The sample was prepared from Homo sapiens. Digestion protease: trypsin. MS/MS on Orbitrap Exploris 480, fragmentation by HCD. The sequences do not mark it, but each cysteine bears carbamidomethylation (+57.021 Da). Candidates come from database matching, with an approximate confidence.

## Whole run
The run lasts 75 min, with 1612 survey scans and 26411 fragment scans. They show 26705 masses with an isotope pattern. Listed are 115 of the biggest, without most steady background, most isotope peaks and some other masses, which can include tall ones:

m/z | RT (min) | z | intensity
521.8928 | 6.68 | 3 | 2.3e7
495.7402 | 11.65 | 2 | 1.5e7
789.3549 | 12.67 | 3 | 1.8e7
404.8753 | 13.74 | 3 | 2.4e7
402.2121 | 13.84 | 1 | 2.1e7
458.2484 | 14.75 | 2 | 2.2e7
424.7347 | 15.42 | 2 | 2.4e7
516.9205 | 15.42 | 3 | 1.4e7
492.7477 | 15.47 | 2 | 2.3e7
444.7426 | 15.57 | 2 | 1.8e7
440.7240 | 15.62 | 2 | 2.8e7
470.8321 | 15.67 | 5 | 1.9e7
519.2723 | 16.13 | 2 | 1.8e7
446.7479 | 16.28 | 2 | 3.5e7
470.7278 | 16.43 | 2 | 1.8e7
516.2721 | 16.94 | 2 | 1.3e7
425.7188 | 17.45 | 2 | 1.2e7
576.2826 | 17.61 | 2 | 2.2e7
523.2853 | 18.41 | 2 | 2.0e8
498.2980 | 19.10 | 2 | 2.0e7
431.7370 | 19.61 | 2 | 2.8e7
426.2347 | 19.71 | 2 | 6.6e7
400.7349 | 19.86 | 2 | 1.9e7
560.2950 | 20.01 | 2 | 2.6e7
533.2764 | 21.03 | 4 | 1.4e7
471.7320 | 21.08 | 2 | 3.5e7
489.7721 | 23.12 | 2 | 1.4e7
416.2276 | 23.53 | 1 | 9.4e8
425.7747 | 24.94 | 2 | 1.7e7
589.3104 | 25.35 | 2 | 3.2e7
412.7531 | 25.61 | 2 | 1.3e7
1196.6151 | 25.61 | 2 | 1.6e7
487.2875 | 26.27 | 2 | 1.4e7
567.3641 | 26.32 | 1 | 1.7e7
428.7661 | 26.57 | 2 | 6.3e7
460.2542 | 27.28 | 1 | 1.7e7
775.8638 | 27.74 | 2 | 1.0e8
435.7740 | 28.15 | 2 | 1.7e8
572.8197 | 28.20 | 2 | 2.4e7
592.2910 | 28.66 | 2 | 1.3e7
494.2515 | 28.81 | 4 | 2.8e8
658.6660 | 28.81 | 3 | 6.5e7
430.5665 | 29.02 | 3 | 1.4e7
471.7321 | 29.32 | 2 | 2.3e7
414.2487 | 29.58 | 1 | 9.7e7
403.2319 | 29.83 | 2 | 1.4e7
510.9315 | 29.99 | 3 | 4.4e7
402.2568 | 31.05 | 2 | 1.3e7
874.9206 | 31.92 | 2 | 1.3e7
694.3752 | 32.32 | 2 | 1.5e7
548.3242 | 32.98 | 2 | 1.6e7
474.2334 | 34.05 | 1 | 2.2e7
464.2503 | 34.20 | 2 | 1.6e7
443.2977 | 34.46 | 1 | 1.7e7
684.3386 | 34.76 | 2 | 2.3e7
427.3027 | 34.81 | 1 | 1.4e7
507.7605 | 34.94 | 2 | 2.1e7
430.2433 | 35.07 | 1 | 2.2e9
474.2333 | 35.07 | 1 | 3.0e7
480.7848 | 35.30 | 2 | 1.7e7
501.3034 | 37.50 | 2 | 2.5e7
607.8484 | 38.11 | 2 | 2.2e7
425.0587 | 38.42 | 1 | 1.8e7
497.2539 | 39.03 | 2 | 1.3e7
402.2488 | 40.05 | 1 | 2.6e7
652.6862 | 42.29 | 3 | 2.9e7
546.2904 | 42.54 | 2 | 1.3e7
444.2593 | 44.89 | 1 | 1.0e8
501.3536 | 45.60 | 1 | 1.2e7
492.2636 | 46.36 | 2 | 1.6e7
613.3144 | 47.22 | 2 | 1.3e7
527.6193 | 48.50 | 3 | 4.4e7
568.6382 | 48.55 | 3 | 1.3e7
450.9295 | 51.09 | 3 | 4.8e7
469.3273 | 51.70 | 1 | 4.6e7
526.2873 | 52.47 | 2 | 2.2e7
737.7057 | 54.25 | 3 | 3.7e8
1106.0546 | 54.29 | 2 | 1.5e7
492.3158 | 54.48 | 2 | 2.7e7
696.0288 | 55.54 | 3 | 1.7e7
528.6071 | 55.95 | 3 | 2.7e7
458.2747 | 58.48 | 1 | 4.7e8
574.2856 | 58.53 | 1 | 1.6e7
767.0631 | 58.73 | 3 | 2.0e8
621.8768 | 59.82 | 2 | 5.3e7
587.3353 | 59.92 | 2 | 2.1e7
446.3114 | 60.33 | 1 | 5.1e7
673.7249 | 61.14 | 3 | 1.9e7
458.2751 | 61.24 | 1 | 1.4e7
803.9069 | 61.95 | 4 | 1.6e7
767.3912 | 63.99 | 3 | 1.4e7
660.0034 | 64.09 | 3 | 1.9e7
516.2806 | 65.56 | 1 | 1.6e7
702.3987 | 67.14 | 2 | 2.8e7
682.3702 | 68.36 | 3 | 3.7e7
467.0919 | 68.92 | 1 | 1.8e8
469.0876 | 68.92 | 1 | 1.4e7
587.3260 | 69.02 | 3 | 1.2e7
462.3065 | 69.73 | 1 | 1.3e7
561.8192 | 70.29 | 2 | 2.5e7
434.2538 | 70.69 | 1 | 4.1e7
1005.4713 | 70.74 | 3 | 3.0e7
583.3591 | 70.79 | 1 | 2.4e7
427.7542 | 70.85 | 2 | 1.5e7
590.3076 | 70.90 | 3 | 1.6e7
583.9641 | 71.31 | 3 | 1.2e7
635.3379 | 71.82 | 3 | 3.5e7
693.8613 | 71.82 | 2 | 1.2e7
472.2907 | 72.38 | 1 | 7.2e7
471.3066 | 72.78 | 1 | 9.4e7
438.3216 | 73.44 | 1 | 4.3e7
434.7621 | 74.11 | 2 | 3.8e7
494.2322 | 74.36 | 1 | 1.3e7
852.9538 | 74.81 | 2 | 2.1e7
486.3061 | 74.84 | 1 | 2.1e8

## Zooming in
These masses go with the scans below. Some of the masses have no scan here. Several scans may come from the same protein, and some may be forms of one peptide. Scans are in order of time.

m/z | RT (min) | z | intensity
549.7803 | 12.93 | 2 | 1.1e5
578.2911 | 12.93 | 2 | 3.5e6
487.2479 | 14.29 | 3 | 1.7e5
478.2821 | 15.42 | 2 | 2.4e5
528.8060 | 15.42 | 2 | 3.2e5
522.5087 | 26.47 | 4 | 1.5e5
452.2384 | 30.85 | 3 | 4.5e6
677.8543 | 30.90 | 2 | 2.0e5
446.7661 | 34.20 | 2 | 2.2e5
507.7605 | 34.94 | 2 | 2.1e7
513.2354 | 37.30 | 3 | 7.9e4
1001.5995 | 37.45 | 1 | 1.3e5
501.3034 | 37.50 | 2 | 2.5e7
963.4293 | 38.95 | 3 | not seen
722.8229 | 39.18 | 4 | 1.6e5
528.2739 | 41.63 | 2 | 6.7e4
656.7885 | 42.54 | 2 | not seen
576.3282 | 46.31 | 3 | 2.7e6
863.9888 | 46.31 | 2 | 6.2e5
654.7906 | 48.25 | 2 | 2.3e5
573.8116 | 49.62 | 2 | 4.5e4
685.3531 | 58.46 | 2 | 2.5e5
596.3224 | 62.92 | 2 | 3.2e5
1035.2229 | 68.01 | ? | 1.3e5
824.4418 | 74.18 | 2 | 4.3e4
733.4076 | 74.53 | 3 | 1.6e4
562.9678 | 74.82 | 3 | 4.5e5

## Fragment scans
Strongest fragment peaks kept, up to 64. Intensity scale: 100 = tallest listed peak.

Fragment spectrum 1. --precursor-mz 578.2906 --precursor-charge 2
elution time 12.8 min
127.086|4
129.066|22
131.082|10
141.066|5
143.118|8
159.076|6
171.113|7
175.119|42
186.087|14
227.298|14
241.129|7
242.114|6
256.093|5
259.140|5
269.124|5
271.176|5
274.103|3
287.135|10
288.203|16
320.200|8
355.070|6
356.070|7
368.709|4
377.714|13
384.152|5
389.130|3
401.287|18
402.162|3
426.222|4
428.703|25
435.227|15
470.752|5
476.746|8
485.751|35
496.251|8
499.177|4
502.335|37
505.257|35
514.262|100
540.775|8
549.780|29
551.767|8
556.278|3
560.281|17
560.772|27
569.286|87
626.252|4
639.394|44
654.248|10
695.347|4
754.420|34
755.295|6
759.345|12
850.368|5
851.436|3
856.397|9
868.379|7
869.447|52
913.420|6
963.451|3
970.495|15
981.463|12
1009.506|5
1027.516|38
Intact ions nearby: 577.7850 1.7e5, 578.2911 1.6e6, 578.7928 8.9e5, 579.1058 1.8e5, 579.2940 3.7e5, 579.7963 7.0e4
Candidate peptides:
#1 GAGTDDHTLIR - 99%
Marked peaks: y(1) = 175.119; y(2) = 288.203; y(3) = 401.287; y(4) = 502.335; y(5) = 639.394; y(5)(2+) = 320.200; y(6) = 754.420; y(6)(2+) = 377.714; y(7) = 869.447; y(7)(2+) = 435.227; y(8) = 970.495; y(8)(2+) = 485.751; y(9) = 1027.516; y(9)(2+) = 514.262; y(10)(2+) = 549.780; b(2) = 129.066; b(3) = 186.087; b(4) = 287.135; b(5) = 402.162; b(7) = 654.248; b(8) = 755.295; b(9) = 868.379; b(10) = 981.463; y(2)-NH3 = 271.176; y(6)-H2O(2+) = 368.709; y(7)-H2O = 851.436; y(7)-H2O(2+) = 426.222; y(8)-H2O(2+) = 476.746; y(9)-H2O = 1009.506; y(9)-H2O(2+) = 505.257; y(10)-H2O(2+) = 540.775; b(4)-H2O = 269.124; b(5)-H2O = 384.152; b(6)-H2O = 499.177; b(9)-H2O = 850.368; b(10)-H2O = 963.451; a(4) = 259.140; a(7) = 626.252; prec-H2O(2+) = 569.286; int GT-CO = 131.082; int GT-H2O = 141.066; int GT = 159.076; int GTD-H2O = 256.093; int GTD = 274.103; int GTDD = 389.130

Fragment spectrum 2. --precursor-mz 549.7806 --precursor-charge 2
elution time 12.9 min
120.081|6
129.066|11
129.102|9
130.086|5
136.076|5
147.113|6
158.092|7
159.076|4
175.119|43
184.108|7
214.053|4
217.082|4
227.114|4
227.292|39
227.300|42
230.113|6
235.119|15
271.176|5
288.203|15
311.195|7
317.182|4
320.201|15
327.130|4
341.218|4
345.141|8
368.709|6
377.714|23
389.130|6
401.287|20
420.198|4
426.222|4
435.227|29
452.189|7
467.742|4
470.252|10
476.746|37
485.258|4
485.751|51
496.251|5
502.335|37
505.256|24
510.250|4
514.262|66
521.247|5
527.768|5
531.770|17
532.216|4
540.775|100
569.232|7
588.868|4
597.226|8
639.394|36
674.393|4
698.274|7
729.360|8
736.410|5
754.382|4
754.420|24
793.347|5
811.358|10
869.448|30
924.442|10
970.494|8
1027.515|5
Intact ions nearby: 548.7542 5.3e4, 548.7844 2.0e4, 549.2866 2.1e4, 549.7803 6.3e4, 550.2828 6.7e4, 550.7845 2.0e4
Compared with scan 1, the neutral mass is about 57.02 Da lighter. The two peak together, so the shorter may have broken off the longer in the ion source. Recurring here: that scan's y(6), y(6)(2+), y(7), y(7)(2+), y(8), y(8)(2+), y(9) and y(9)(2+). Moved by the same mass: that scan's b(3) to 129.066 (b(2) here), b(4) to 230.113 (b(3) here), b(5) to 345.141 (b(4) here), b(7) to 597.226 (b(6) here), b(8) to 698.274 (b(7) here).
Candidate peptides:
#1 AGTDDHTLIR - 99%
Marked peaks: y(1) = 175.119; y(2) = 288.203; y(3) = 401.287; y(4) = 502.335; y(5) = 639.394; y(5)(2+) = 320.201; y(6) = 754.420; y(6)(2+) = 377.714; y(7) = 869.448; y(7)(2+) = 435.227; y(8) = 970.494; y(8)(2+) = 485.751; y(9) = 1027.515; y(9)(2+) = 514.262; b(2) = 129.066; b(3) = 230.113; b(4) = 345.141; b(6) = 597.226; b(7) = 698.274; b(8) = 811.358; b(9) = 924.442; y(1)-NH3 = 158.092; y(2)-NH3 = 271.176; y(5)-H2O(2+) = 311.195; y(6)-H2O = 736.410; y(6)-H2O(2+) = 368.709; y(7)-H2O(2+) = 426.222; y(8)-H2O(2+) = 476.746; y(9)-H2O(2+) = 505.256; b(4)-H2O = 327.130; b(8)-H2O = 793.347; a(6) = 569.232; prec-H2O(2+) = 540.775; int GT = 159.076; int TD = 217.082; int GTDD = 389.130

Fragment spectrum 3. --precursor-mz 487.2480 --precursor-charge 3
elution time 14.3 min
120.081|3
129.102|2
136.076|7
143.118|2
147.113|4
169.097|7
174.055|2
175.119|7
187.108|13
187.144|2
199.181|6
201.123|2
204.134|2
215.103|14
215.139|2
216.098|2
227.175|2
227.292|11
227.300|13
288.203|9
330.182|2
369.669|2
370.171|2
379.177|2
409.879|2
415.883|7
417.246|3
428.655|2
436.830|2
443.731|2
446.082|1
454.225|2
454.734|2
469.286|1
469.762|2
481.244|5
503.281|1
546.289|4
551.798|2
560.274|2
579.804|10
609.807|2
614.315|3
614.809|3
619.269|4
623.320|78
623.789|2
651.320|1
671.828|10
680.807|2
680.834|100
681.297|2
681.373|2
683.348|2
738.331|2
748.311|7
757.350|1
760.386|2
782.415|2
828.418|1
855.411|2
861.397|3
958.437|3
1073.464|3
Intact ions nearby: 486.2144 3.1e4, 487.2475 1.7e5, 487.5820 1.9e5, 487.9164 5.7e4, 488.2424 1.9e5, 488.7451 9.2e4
Candidate peptides:
#1 VDSGYRVHEELR - 99%
Marked peaks: y(1) = 175.119; y(2) = 288.203; y(3) = 417.246; y(4) = 546.289; y(5) = 683.348; y(6) = 782.415; y(7)(2+) = 469.762; y(9)(2+) = 579.804; y(10)(2+) = 623.320; y(10)(3+) = 415.883; y(11)(2+) = 680.834; y(11)(3+) = 454.225; b(2) = 215.103; y(10)-H2O(2+) = 614.315; y(10)-NH3(2+) = 614.809; y(11)-H2O(2+) = 671.828; a(2) = 187.108; prec-H2O(3+) = 481.244; imm. Y = 136.076

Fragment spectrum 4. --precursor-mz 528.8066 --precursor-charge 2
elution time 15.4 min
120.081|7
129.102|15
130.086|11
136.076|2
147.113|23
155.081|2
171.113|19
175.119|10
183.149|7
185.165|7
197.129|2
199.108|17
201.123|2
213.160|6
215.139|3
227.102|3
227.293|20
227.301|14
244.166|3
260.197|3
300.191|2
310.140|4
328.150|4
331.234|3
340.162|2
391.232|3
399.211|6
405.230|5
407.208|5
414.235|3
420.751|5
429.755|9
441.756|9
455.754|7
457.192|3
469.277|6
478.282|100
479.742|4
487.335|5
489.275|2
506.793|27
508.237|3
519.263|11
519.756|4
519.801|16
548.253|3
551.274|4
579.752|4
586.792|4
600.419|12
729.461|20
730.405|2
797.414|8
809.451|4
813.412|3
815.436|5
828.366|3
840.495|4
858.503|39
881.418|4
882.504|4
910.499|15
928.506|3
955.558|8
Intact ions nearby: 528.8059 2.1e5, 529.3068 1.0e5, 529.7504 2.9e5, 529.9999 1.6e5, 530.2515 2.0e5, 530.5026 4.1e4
Candidate peptides:
#1 TPEELRAIK - 99%
Marked peaks: y(1) = 147.113; y(2) = 260.197; y(3) = 331.234; y(4) = 487.335; y(5) = 600.419; y(6) = 729.461; y(7) = 858.503; y(7)(2+) = 429.755; y(8) = 955.558; y(8)(2+) = 478.282; b(2) = 199.108; b(3) = 328.150; b(4) = 457.192; b(7) = 797.414; b(7)(2+) = 399.211; b(8) = 910.499; b(8)(2+) = 455.754; y(1)-H2O = 129.102; y(1)-NH3 = 130.086; y(7)-H2O = 840.495; y(7)-H2O(2+) = 420.751; y(8)-H2O(2+) = 469.277; b(3)-H2O = 310.140; a(2) = 171.113; a(8) = 882.504; prec-H2O(2+) = 519.801; int PE = 227.102

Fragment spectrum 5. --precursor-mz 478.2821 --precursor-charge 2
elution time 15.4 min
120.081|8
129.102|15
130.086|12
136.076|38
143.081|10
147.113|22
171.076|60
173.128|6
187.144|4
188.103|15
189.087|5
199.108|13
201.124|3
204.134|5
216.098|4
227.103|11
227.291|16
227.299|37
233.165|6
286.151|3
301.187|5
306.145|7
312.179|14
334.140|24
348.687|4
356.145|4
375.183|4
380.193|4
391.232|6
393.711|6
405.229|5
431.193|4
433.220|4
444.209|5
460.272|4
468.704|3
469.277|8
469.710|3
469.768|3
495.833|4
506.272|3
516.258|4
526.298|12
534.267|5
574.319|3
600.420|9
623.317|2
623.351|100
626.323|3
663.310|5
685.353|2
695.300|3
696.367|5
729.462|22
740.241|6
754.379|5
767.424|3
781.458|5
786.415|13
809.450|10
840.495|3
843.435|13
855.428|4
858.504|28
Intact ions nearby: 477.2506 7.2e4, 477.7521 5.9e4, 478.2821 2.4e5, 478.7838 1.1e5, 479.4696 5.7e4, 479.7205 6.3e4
Compared with scan 4, the neutral mass is about 101.05 Da lighter. The two peak together, so the shorter may have broken off the longer in the ion source. Shared peaks include that scan's y(1), y(5), y(6) and y(7). Shifted by that mass, divided by the ion's charge: scan 4's b(3) to 227.103 (b(2) here), b(4) to 356.145 (b(3) here), b(7) to 696.367 (b(6) here), b(7)(2+) to 348.687 (b(6)(2+) here), b(8) to 809.450 (b(7) here).
Candidate peptides:
#1 PEELRAIK - 98%
Marked peaks: y(1) = 147.113; y(5) = 600.420; y(6) = 729.462; y(7) = 858.504; b(2) = 227.103; b(3) = 356.145; b(6) = 696.367; b(6)(2+) = 348.687; b(7) = 809.450; b(7)(2+) = 405.229; y(1)-H2O = 129.102; y(1)-NH3 = 130.086; y(7)-H2O = 840.495; a(2) = 199.108; a(7) = 781.458; prec-H2O(2+) = 469.277; prec-NH3(2+) = 469.768

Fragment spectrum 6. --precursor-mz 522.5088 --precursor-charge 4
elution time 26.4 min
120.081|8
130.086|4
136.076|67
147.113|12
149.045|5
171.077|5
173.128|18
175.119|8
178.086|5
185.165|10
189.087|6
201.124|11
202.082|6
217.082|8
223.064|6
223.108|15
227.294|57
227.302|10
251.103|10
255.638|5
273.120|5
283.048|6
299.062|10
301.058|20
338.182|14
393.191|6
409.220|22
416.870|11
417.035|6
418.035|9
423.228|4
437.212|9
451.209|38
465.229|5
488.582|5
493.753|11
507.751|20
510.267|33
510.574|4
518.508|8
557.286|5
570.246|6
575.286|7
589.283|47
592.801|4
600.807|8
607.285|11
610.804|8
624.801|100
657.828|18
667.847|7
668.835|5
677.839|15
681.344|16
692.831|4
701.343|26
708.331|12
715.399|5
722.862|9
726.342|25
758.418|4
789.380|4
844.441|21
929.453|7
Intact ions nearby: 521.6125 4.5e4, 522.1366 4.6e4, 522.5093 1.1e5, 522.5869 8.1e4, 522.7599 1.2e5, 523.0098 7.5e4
Candidate peptides:
#1 RHEM[+15.9949]PPHIYAITDTAYR - 99%
Marked peaks: y(1) = 175.119; y(2) = 338.182; y(3) = 409.220; y(4) = 510.267; y(4)(2+) = 255.638; y(6) = 726.342; b(4) = 570.246; b(5)(3+) = 223.108; b(7)(2+) = 451.209; b(8)(2+) = 507.751; b(9)(2+) = 589.283; b(9)(3+) = 393.191; b(10)(2+) = 624.801; b(10)(3+) = 416.870; b(11)(2+) = 681.344; b(13)(2+) = 789.380; y(5)-H2O = 607.285; y(6)-H2O = 708.331; b(12)-H2O(2+) = 722.862; int TD-CO = 189.087; int TD = 217.082; imm. Y = 136.076

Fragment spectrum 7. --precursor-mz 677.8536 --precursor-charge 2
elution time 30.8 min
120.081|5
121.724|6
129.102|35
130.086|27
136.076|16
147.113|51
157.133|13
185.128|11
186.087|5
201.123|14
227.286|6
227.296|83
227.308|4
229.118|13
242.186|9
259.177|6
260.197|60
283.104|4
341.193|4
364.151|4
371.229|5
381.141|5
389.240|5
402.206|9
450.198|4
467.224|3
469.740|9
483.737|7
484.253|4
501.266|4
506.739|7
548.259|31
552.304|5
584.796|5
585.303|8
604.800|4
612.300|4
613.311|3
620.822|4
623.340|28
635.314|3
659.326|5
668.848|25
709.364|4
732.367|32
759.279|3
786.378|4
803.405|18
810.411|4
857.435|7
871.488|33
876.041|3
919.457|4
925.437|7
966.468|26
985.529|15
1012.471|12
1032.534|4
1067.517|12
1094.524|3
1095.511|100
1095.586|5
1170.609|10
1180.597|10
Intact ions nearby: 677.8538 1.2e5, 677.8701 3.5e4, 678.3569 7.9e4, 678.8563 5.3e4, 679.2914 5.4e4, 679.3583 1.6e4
Candidate peptides:
#1 PSRLYDAYELK - 99%
Marked peaks: y(1) = 147.113; y(2) = 260.197; y(3) = 389.240; y(4) = 552.304; y(5) = 623.340; y(9) = 1170.609; b(3) = 341.193; b(6) = 732.367; b(7) = 803.405; b(7)(2+) = 402.206; b(8) = 966.468; b(8)(2+) = 483.737; b(9) = 1095.511; b(9)(2+) = 548.259; b(10)(2+) = 604.800; y(1)-H2O = 129.102; y(1)-NH3 = 130.086; y(2)-H2O = 242.186; y(3)-H2O = 371.229; b(7)-NH3 = 786.378; a(9) = 1067.517; prec-H2O(2+) = 668.848; int AYE = 364.151; imm. Y = 136.076

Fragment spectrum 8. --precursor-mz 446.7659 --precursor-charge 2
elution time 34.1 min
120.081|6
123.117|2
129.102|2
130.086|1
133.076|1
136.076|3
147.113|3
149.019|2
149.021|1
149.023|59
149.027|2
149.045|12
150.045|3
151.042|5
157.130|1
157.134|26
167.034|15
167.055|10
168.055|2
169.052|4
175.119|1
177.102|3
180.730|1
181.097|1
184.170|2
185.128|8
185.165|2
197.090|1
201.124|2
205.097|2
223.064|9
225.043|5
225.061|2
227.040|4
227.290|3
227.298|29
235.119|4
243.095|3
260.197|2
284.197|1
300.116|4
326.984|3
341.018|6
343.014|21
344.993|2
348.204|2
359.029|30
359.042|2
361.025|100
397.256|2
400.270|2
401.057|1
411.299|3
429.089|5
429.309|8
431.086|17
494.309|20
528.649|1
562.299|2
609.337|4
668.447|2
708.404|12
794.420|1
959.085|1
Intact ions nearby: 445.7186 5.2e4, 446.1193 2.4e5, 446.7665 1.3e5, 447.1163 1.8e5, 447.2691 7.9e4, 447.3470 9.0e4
Candidate peptides:
#1 AIVDPHIK - 90%
Marked peaks: y(1) = 147.113; y(2) = 260.197; y(3) = 397.256; y(4) = 494.309; y(5) = 609.337; y(6) = 708.404; b(2) = 185.128; b(3) = 284.197; y(1)-H2O = 129.102; y(1)-NH3 = 130.086; a(2) = 157.134

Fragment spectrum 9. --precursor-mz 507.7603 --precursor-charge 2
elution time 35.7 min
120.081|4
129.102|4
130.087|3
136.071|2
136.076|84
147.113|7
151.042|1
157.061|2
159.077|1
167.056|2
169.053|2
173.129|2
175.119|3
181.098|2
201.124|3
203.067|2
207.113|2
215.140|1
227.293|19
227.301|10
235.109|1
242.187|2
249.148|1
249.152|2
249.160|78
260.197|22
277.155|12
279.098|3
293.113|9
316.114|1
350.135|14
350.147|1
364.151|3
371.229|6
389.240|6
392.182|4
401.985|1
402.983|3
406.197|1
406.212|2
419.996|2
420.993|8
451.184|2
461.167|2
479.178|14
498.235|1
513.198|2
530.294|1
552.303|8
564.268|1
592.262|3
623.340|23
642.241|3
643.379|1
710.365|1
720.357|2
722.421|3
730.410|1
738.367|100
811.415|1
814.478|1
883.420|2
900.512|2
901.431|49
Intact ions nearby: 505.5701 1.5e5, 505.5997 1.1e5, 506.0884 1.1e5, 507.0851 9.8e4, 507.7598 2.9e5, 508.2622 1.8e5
Relative to scan 7, the neutral mass is about 340.19 Da lighter. The peaks in common include scan 7's y(1), y(2), y(3), y(4) and y(5). Shifted by that mass: scan 7's b(6) to 392.182 (b(3) here).
Candidate peptides:
#1 LYDAYELK - 99%
Marked peaks: y(1) = 147.113; y(2) = 260.197; y(3) = 389.240; y(4) = 552.303; y(5) = 623.340; y(6) = 738.367; y(7) = 901.431; b(2) = 277.155; b(3) = 392.182; y(1)-H2O = 129.102; y(1)-NH3 = 130.087; y(2)-H2O = 242.187; y(3)-H2O = 371.229; y(6)-H2O = 720.357; y(7)-H2O = 883.420; a(2) = 249.160; int AY-CO = 207.113; int AY = 235.109; int YD = 279.098; int YE = 293.113; int YDA = 350.135; int AYE = 364.151; int YEL = 406.197; int DAYE = 479.178; int YDAY = 513.198; imm. Y = 136.076

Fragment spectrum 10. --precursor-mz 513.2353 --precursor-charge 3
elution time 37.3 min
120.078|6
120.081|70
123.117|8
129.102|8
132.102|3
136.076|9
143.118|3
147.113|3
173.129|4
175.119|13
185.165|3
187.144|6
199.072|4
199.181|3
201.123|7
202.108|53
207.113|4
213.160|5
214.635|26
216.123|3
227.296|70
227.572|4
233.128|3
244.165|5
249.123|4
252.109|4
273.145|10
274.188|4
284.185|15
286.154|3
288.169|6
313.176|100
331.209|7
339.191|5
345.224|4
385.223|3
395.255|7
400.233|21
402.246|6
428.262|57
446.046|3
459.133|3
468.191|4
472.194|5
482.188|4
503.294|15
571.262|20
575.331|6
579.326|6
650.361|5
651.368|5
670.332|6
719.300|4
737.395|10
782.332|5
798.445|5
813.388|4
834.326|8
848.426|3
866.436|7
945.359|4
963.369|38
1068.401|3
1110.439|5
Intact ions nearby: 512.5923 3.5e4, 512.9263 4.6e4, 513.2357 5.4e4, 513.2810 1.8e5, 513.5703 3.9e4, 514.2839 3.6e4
Candidate peptides: no peptide assigned

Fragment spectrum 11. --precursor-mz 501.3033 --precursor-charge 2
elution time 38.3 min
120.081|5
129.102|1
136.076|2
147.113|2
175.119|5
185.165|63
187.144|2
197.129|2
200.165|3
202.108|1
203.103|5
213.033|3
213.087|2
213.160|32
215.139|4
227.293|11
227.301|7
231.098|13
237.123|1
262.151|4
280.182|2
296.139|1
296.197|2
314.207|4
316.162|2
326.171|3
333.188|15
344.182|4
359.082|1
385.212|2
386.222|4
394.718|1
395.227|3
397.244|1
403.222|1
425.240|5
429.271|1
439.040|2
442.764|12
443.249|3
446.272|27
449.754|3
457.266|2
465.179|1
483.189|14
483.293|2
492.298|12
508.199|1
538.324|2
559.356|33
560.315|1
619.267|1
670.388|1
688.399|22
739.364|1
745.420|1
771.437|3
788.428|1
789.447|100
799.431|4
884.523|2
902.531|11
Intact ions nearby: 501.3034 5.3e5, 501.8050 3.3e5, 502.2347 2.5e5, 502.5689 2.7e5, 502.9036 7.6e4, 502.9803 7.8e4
Candidate peptides:
#1 VLTEIIASR - 99%
Marked peaks: y(1) = 175.119; y(2) = 262.151; y(3) = 333.188; y(4) = 446.272; y(5) = 559.356; y(5)(2+) = 280.182; y(6) = 688.399; y(7) = 789.447; y(7)(2+) = 395.227; y(8) = 902.531; b(2) = 213.160; b(3) = 314.207; b(4) = 443.249; y(3)-NH3 = 316.162; y(6)-H2O = 670.388; y(7)-H2O = 771.437; y(7)-H2O(2+) = 386.222; y(8)-H2O = 884.523; y(8)-H2O(2+) = 442.764; b(3)-H2O = 296.197; b(4)-H2O = 425.240; b(5)-H2O = 538.324; a(2) = 185.165; prec-H2O(2+) = 492.298; int LT-CO = 187.144; int LT-H2O = 197.129; int TE-CO = 203.103; int TE-H2O = 213.087; int LT = 215.139; int TE = 231.098; int LTE-H2O = 326.171; int LTE = 344.182; int LTEI = 457.266

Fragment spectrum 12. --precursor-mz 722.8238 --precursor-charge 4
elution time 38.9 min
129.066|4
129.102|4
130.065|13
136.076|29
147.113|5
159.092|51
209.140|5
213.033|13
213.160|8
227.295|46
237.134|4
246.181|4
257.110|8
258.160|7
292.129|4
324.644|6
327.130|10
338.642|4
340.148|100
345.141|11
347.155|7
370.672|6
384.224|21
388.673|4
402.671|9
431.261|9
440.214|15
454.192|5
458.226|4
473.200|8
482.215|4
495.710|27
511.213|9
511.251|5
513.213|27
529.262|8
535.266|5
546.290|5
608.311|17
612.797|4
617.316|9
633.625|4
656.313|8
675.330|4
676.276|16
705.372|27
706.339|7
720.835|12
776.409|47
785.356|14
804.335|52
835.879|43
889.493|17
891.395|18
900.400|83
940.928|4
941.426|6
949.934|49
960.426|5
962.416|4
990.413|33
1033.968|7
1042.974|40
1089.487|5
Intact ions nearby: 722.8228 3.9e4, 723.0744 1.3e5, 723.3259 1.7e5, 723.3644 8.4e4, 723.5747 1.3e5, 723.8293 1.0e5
Candidate peptides:
#1 HVEM[+15.9949]YQWVETEESREYTEDGQVK - 99%
Marked peaks: y(1) = 147.113; y(2) = 246.181; y(4) = 431.261; y(5) = 546.290; y(6) = 675.330; y(10)(2+) = 612.797; y(11)(2+) = 656.313; y(12)(2+) = 720.835; y(13)(2+) = 785.356; y(14)(2+) = 835.879; y(15)(2+) = 900.400; y(16)(2+) = 949.934; y(16)(3+) = 633.625; y(17)(2+) = 1042.974; b(2) = 237.134; b(4) = 513.213; b(4)(2+) = 257.110; b(5) = 676.276; b(5)(2+) = 338.642; b(6) = 804.335; b(6)(2+) = 402.671; b(7) = 990.413; b(7)(2+) = 495.710; b(8) = 1089.487; y(1)-H2O = 129.102; y(5)-NH3 = 529.262; y(15)-H2O(2+) = 891.395; y(16)-H2O(2+) = 940.928; y(16)-NH3(2+) = 941.426; y(17)-H2O(2+) = 1033.968; a(2) = 209.140; a(7) = 962.416; int YQ = 292.129; imm. Y = 136.076; imm. W = 159.092

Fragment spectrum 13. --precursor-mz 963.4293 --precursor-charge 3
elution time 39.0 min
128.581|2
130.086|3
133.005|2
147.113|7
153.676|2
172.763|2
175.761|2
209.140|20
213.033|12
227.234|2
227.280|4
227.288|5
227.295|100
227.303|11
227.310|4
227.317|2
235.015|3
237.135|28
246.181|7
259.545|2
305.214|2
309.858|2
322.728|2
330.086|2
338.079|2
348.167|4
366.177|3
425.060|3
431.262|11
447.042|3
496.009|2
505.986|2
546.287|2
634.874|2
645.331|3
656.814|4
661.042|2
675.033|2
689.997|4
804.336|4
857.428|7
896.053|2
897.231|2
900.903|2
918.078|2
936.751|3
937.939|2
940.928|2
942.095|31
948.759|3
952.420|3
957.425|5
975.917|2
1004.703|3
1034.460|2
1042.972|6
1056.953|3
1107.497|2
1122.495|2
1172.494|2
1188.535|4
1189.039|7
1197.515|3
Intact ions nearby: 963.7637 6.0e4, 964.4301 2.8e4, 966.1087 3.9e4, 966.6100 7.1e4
Same neutral mass as scan 12, at another charge and at about the same time. Shared peaks include that scan's b(2), b(6), y(1), y(2), y(4), y(5) and y(17)(2+).
Candidate peptides:
#1 HVEM[+15.9949]YQWVETEESREYTEDGQVK - 90%
Marked peaks: y(1) = 147.113; y(2) = 246.181; y(4) = 431.262; y(5) = 546.287; y(17)(2+) = 1042.972; y(19)(2+) = 1188.535; b(2) = 237.135; b(3) = 366.177; b(6) = 804.336; b(16)(2+) = 1056.953; y(1)-NH3 = 130.086; y(16)-H2O(2+) = 940.928; y(17)-NH3(2+) = 1034.460; b(3)-H2O = 348.167; a(2) = 209.140; prec-CH4SO(3+) = 942.095; prec-H2O(3+) = 957.425; y(19)(2+) iso1 = 1189.039

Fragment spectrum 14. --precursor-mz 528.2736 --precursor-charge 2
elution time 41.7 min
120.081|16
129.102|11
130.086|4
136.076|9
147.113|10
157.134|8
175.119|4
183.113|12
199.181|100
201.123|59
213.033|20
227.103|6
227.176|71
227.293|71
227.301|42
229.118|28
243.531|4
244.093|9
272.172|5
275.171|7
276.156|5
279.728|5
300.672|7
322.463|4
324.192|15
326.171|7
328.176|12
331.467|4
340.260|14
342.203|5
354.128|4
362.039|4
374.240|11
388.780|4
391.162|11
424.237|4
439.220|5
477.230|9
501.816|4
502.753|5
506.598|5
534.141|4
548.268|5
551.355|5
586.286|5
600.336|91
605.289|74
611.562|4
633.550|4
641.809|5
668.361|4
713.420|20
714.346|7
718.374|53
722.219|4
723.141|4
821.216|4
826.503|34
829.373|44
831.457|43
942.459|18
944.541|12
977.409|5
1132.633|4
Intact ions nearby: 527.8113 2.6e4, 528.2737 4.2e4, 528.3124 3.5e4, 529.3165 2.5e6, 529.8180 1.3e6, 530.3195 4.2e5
Candidate peptides:
#1 LLDQFYEK - 99%
Marked peaks: y(1) = 147.113; y(2) = 276.156; y(3) = 439.220; y(4) = 586.286; y(5) = 714.346; y(6) = 829.373; y(7) = 942.459; b(2) = 227.176; b(3) = 342.203; y(1)-H2O = 129.102; y(1)-NH3 = 130.086; b(3)-H2O = 324.192; a(2) = 199.181; int DQF = 391.162; imm. F = 120.081; imm. Y = 136.076

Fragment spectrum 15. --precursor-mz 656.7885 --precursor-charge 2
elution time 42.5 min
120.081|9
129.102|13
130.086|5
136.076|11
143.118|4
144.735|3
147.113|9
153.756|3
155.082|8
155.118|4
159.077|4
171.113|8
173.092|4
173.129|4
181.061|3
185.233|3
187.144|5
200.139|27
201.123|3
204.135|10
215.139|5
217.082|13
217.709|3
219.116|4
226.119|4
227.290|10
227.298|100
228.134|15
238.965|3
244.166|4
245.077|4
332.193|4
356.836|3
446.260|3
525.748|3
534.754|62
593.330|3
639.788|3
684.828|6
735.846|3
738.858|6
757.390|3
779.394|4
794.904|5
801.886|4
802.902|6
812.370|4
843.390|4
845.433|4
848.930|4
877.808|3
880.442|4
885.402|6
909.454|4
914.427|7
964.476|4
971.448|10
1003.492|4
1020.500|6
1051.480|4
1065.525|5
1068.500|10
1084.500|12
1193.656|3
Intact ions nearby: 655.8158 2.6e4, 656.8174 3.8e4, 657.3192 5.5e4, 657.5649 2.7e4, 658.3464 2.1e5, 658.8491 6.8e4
Candidate peptides:
#1 DEPGAW[+3.9949]EETFK - 85%
Marked peaks: y(1) = 147.113; y(6) = 843.390; y(7) = 914.427; y(8) = 971.448; y(9) = 1068.500; y(9)(2+) = 534.754; b(2) = 245.077; y(1)-H2O = 129.102; y(1)-NH3 = 130.086; y(9)-NH3 = 1051.480; y(9)-H2O(2+) = 525.748; a(2) = 217.082; int PGA = 226.119; imm. F = 120.081

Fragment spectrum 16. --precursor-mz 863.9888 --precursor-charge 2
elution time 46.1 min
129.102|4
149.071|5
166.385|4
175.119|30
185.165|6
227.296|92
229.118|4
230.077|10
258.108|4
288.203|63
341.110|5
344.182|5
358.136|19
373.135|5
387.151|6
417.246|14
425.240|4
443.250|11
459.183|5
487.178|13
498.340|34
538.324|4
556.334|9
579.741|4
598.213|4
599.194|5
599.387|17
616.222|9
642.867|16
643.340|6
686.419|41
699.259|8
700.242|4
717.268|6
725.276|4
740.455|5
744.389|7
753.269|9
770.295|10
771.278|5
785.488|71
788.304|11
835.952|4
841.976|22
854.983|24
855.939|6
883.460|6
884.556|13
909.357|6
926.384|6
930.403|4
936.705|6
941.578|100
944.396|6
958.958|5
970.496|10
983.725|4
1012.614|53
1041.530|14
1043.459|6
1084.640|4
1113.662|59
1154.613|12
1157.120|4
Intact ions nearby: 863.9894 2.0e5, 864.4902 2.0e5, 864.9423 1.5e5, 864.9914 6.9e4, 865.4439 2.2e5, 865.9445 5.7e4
Against scan 11, the neutral mass is about 725.37 Da heavier. Recurring here: scan 11's b(4) and y(1). Moved by the same mass, divided by the ion's charge: that scan's y(5)(2+) to 642.867 (y(11)(2+) here).
Candidate peptides:
#1 VLTEIIASRTPEELR - 99%
Marked peaks: y(1) = 175.119; y(2) = 288.203; y(3) = 417.246; y(5) = 643.340; y(6) = 744.389; y(11)(2+) = 642.867; b(4) = 443.250; b(5) = 556.334; b(7) = 740.455; b(10) = 1084.640; y(7)-NH3 = 883.460; y(8)-NH3 = 970.496; y(9)-NH3 = 1041.530; y(10)-NH3 = 1154.613; b(4)-H2O = 425.240; b(5)-H2O = 538.324; a(2) = 185.165; prec-H2O(2+) = 854.983; int LTE = 344.182

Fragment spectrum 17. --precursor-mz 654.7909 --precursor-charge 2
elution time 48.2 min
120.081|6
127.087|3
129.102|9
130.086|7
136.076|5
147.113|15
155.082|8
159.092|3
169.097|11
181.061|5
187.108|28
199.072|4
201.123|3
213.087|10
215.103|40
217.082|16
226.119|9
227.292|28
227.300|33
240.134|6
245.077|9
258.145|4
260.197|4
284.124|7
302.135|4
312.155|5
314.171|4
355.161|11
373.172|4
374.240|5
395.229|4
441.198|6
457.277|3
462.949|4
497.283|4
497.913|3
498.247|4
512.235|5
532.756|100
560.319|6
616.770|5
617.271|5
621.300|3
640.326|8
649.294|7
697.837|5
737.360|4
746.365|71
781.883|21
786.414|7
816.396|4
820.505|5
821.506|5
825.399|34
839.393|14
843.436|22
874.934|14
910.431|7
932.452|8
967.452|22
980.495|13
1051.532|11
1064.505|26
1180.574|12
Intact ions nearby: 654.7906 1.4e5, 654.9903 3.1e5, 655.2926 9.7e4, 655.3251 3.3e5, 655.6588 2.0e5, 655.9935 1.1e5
Relative to scan 15, the neutral mass is about 4.00 Da lighter. Shared peaks include that scan's b(2) and y(1). Moved by the same mass, divided by the ion's charge: scan 15's y(6) to 839.393, y(7) to 910.431, y(8) to 967.452, y(9) to 1064.505, y(9)(2+) to 532.756.
Candidate peptides:
#1 DEPGAWEETFK - 99%
Marked peaks: y(1) = 147.113; y(3) = 395.229; y(6) = 839.393; y(7) = 910.431; y(8) = 967.452; y(9) = 1064.505; y(9)(2+) = 532.756; b(2) = 245.077; y(1)-H2O = 129.102; y(1)-NH3 = 130.086; a(2) = 217.082; int PGA = 226.119; int EPG = 284.124; int EPGA = 355.161; imm. F = 120.081; imm. W = 159.092

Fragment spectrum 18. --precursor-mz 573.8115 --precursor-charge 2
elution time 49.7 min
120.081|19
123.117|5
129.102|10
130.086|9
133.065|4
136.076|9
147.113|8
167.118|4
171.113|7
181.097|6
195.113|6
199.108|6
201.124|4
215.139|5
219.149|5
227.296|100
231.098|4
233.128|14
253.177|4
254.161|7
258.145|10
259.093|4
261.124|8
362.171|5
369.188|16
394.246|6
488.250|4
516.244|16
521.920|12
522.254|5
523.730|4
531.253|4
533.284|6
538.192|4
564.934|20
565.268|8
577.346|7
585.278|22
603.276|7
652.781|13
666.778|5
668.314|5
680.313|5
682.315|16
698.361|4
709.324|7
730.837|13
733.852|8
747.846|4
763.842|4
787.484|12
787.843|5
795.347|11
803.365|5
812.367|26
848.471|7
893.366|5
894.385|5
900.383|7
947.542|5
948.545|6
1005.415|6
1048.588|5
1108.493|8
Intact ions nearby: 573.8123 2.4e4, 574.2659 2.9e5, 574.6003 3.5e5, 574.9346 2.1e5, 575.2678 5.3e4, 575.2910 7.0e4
Candidate peptides:
#1 EETPLFLAAR - 90%
Marked peaks: y(5) = 577.346; y(7) = 787.484; y(7)(2+) = 394.246; b(2) = 259.093; a(2) = 231.098; imm. F = 120.081

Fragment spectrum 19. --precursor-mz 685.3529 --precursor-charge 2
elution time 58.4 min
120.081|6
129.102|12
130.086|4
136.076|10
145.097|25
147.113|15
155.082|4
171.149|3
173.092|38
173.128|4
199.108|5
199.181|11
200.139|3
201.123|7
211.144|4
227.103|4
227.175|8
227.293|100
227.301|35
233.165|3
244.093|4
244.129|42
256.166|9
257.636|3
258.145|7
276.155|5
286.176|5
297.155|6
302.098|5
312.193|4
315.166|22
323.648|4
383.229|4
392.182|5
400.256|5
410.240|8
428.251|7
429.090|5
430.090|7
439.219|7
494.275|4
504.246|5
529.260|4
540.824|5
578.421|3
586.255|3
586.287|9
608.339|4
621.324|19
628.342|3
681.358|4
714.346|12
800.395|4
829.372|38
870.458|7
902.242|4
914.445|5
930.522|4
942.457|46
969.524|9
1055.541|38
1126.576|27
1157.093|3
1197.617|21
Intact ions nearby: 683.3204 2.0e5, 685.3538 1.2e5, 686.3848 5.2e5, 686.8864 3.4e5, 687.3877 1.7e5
Compared with scan 14, the neutral mass is about 314.16 Da heavier. The peaks in common include that scan's y(1), y(2), y(3), y(4), y(5), y(6) and y(7).
Candidate peptides:
#1 TAAALLDQFYEK - 99%
Marked peaks: y(1) = 147.113; y(2) = 276.155; y(3) = 439.219; y(4) = 586.287; y(5) = 714.346; y(6) = 829.372; y(7) = 942.457; y(8) = 1055.541; y(9) = 1126.576; y(10) = 1197.617; b(2) = 173.092; b(3) = 244.129; b(4) = 315.166; b(5) = 428.251; y(1)-H2O = 129.102; y(1)-NH3 = 130.086; y(2)-H2O = 258.145; b(2)-H2O = 155.082; b(4)-H2O = 297.155; b(5)-H2O = 410.240; a(2) = 145.097; a(5) = 400.256; int LL-CO = 199.181; int LL = 227.175; int DQ = 244.093; int AAL = 256.166; int LDQF = 504.246; imm. F = 120.081; imm. Y = 136.076

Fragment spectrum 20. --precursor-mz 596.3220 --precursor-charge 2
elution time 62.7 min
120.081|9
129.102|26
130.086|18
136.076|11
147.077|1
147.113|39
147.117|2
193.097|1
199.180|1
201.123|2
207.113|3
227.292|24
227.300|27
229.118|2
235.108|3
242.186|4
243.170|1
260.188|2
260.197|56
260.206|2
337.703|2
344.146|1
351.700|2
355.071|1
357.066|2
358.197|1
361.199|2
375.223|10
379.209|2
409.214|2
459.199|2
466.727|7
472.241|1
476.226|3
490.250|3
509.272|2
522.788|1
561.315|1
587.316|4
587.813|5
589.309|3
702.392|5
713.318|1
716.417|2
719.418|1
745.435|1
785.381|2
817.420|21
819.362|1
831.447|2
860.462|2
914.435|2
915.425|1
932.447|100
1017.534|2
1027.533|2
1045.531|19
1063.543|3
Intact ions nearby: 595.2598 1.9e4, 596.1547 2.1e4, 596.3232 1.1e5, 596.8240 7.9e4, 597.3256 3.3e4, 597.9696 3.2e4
Candidate peptides:
#1 FGRDLLDDLK - 99%
Marked peaks: y(1) = 147.113; y(2) = 260.197; y(3) = 375.223; y(4) = 490.250; y(6) = 716.417; y(7) = 831.447; y(9)(2+) = 522.788; b(3) = 361.199; b(4) = 476.226; b(5) = 589.309; b(6) = 702.392; b(6)(2+) = 351.700; b(7) = 817.420; b(7)(2+) = 409.214; b(8) = 932.447; b(8)(2+) = 466.727; b(9) = 1045.531; y(1)-H2O = 129.102; y(1)-NH3 = 130.086; y(2)-H2O = 242.186; y(2)-NH3 = 243.170; y(3)-NH3 = 358.197; y(4)-H2O = 472.241; b(4)-NH3 = 459.199; b(8)-H2O = 914.435; b(8)-NH3 = 915.425; a(5) = 561.315; a(9) = 1017.534; prec-H2O(2+) = 587.316; prec-NH3(2+) = 587.813; int DL-CO = 201.123; int DL = 229.118; int LDD = 344.146; imm. F = 120.081

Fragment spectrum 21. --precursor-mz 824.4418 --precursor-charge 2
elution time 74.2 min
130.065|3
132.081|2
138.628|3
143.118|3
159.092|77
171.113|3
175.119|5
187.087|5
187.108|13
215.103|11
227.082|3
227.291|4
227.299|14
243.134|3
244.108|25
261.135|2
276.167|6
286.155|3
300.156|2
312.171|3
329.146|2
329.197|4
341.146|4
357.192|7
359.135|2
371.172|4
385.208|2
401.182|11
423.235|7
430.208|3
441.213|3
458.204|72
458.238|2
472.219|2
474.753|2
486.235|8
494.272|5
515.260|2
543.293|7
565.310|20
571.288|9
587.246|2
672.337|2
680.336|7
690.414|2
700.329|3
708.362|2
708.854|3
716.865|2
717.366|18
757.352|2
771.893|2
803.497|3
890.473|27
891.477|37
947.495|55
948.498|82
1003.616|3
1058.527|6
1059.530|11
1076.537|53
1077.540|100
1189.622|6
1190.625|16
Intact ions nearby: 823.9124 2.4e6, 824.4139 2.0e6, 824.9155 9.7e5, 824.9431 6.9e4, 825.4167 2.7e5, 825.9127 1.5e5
Candidate peptides:
#1 LGTDEESILTLLTSR - 30%
Marked peaks: y(1) = 175.119; y(6) = 690.414; y(7) = 803.497; y(9) = 1003.616; b(2) = 171.113; b(10) = 1059.530; a(2) = 143.118

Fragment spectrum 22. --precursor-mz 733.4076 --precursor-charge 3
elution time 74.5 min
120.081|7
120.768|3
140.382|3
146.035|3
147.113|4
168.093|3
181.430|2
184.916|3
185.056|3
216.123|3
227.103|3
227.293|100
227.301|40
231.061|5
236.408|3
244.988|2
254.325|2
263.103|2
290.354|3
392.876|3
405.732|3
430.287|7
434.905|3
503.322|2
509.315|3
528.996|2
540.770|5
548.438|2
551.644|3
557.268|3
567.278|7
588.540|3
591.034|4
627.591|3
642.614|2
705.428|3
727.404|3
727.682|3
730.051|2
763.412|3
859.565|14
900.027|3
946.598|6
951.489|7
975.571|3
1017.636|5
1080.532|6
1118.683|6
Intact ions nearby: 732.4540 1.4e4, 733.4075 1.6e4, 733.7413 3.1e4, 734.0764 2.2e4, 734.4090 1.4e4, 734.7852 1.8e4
Candidate peptides:
#1 DN[+0.9840]GIRPPSLETASPLYLLLK - 40%
Marked peaks: y(1) = 147.113; y(7) = 859.565; y(7)(2+) = 430.287; y(8) = 946.598; y(9) = 1017.636; y(10) = 1118.683; b(2) = 231.061; b(5) = 557.268; b(9) = 951.489; b(10) = 1080.532; b(10)(2+) = 540.770; y(18)-H2O(2+) = 975.571; prec-H2O(3+) = 727.404; int LYLL = 503.322

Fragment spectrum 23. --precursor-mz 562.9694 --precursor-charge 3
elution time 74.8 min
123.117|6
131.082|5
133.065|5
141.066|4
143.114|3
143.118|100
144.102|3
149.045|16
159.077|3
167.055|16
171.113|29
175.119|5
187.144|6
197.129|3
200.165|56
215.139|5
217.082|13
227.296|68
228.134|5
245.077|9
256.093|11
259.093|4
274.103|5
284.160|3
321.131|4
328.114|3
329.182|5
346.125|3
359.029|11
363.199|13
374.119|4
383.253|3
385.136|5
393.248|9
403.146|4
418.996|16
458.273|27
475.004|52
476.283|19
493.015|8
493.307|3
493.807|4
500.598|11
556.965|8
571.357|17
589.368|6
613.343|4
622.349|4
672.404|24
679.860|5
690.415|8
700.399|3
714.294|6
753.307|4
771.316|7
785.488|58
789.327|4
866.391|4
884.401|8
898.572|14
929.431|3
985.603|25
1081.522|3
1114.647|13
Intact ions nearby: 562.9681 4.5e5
Candidate peptides:
#1 GLGTDEESILT[-18.0106]LLTSR - 85%
Marked peaks: y(1) = 175.119; y(3) = 363.199; y(4) = 476.283; y(5) = 589.368; y(6) = 672.404; y(7) = 785.488; y(7)(2+) = 393.248; y(8) = 898.572; y(9) = 985.603; y(9)(2+) = 493.307; y(10) = 1114.647; y(11)(2+) = 622.349; y(12)(2+) = 679.860; b(2) = 171.113; b(3) = 228.134; b(4) = 329.182; b(8) = 789.327; y(4)-H2O = 458.273; y(5)-H2O = 571.357; y(11)-H2O(2+) = 613.343; b(8)-H2O = 771.316; b(9)-H2O = 884.401; a(2) = 143.118; prec-H2O(3+) = 556.965; int GT-CO = 131.082; int GT-H2O = 141.066; int GT = 159.077; int LT-CO = 187.144; int LT[-18.0106] = 197.129; int LT = 215.139; int TD = 217.082; int DE = 245.077; int GTD-H2O = 256.093; int EE = 259.093; int GTD = 274.103; int TDE-H2O = 328.114; int TDE = 346.125; int DEE = 374.119; int GTDE = 403.146; y(9)(2+) iso1 = 493.807

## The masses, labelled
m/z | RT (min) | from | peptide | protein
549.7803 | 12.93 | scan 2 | AGTDDHTLIR | ANXA5
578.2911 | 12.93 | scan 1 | GAGTDDHTLIR | ANXA5
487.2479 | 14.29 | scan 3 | VDSGYRVHEELR | GANAB
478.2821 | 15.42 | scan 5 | PEELRAIK | ANXA5
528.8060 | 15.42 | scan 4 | TPEELRAIK | ANXA5
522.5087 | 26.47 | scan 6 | RHEM[+15.9949]PPHIYAITDTAYR | MYH9
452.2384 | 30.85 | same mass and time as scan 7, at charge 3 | PSRLYDAYELK | ANXA5
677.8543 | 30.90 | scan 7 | PSRLYDAYELK | ANXA5
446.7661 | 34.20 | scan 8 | AIVDPHIK | GANAB
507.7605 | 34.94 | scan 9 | LYDAYELK | ANXA5
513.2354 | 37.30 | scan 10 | unlabelled | -
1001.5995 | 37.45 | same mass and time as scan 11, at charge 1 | VLTEIIASR | ANXA5
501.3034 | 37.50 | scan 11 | VLTEIIASR | ANXA5
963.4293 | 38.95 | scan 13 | HVEM[+15.9949]YQWVETEESREYTEDGQVK | TMEM43
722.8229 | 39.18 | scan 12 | HVEM[+15.9949]YQWVETEESREYTEDGQVK | TMEM43
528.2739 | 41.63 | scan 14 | LLDQFYEK | SRPX (or a close relative)
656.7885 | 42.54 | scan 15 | DEPGAW[+3.9949]EETFK | GANAB
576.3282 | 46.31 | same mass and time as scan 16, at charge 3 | VLTEIIASRTPEELR | ANXA5
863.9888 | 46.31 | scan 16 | VLTEIIASRTPEELR | ANXA5
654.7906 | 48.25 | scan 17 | DEPGAWEETFK | GANAB
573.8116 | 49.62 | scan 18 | EETPLFLAAR | NOTCH1 (or a close relative)
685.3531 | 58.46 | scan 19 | TAAALLDQFYEK | SRPX
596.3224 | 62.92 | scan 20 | FGRDLLDDLK | ANXA5
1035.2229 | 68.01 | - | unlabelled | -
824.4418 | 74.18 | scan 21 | LGTDEESILTLLTSR (only a guess) | ANXA5, if the peptide is right
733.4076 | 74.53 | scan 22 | DN[+0.9840]GIRPPSLETASPLYLLLK (only a guess) | EPB42, if the peptide is right
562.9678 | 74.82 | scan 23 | GLGTDEESILT[-18.0106]LLTSR | ANXA5

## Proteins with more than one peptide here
- Scans 1, 2, 4, 5, 7, 9, 11, 16, 20 and 23: 10 peptides of Annexin A5 (ANXA5, P08758). These scans cover residues 30-45, 61-70, 87-97, 109-126 and 261-271 of its 320 residues. Scan 21 may belong here too.
- Scans 3, 8, 15 and 17: 3 peptides of Neutral alpha-glucosidase AB (GANAB, Q14697). These scans cover residues 221-231 and 465-484 of its 944 residues.
- Scans 14 and 19: 2 peptides of Sushi repeat-containing protein SRPX (SRPX, P78539). These scans cover residues 328-339 of its 464 residues. 1 of the peptides could also come from a close relative.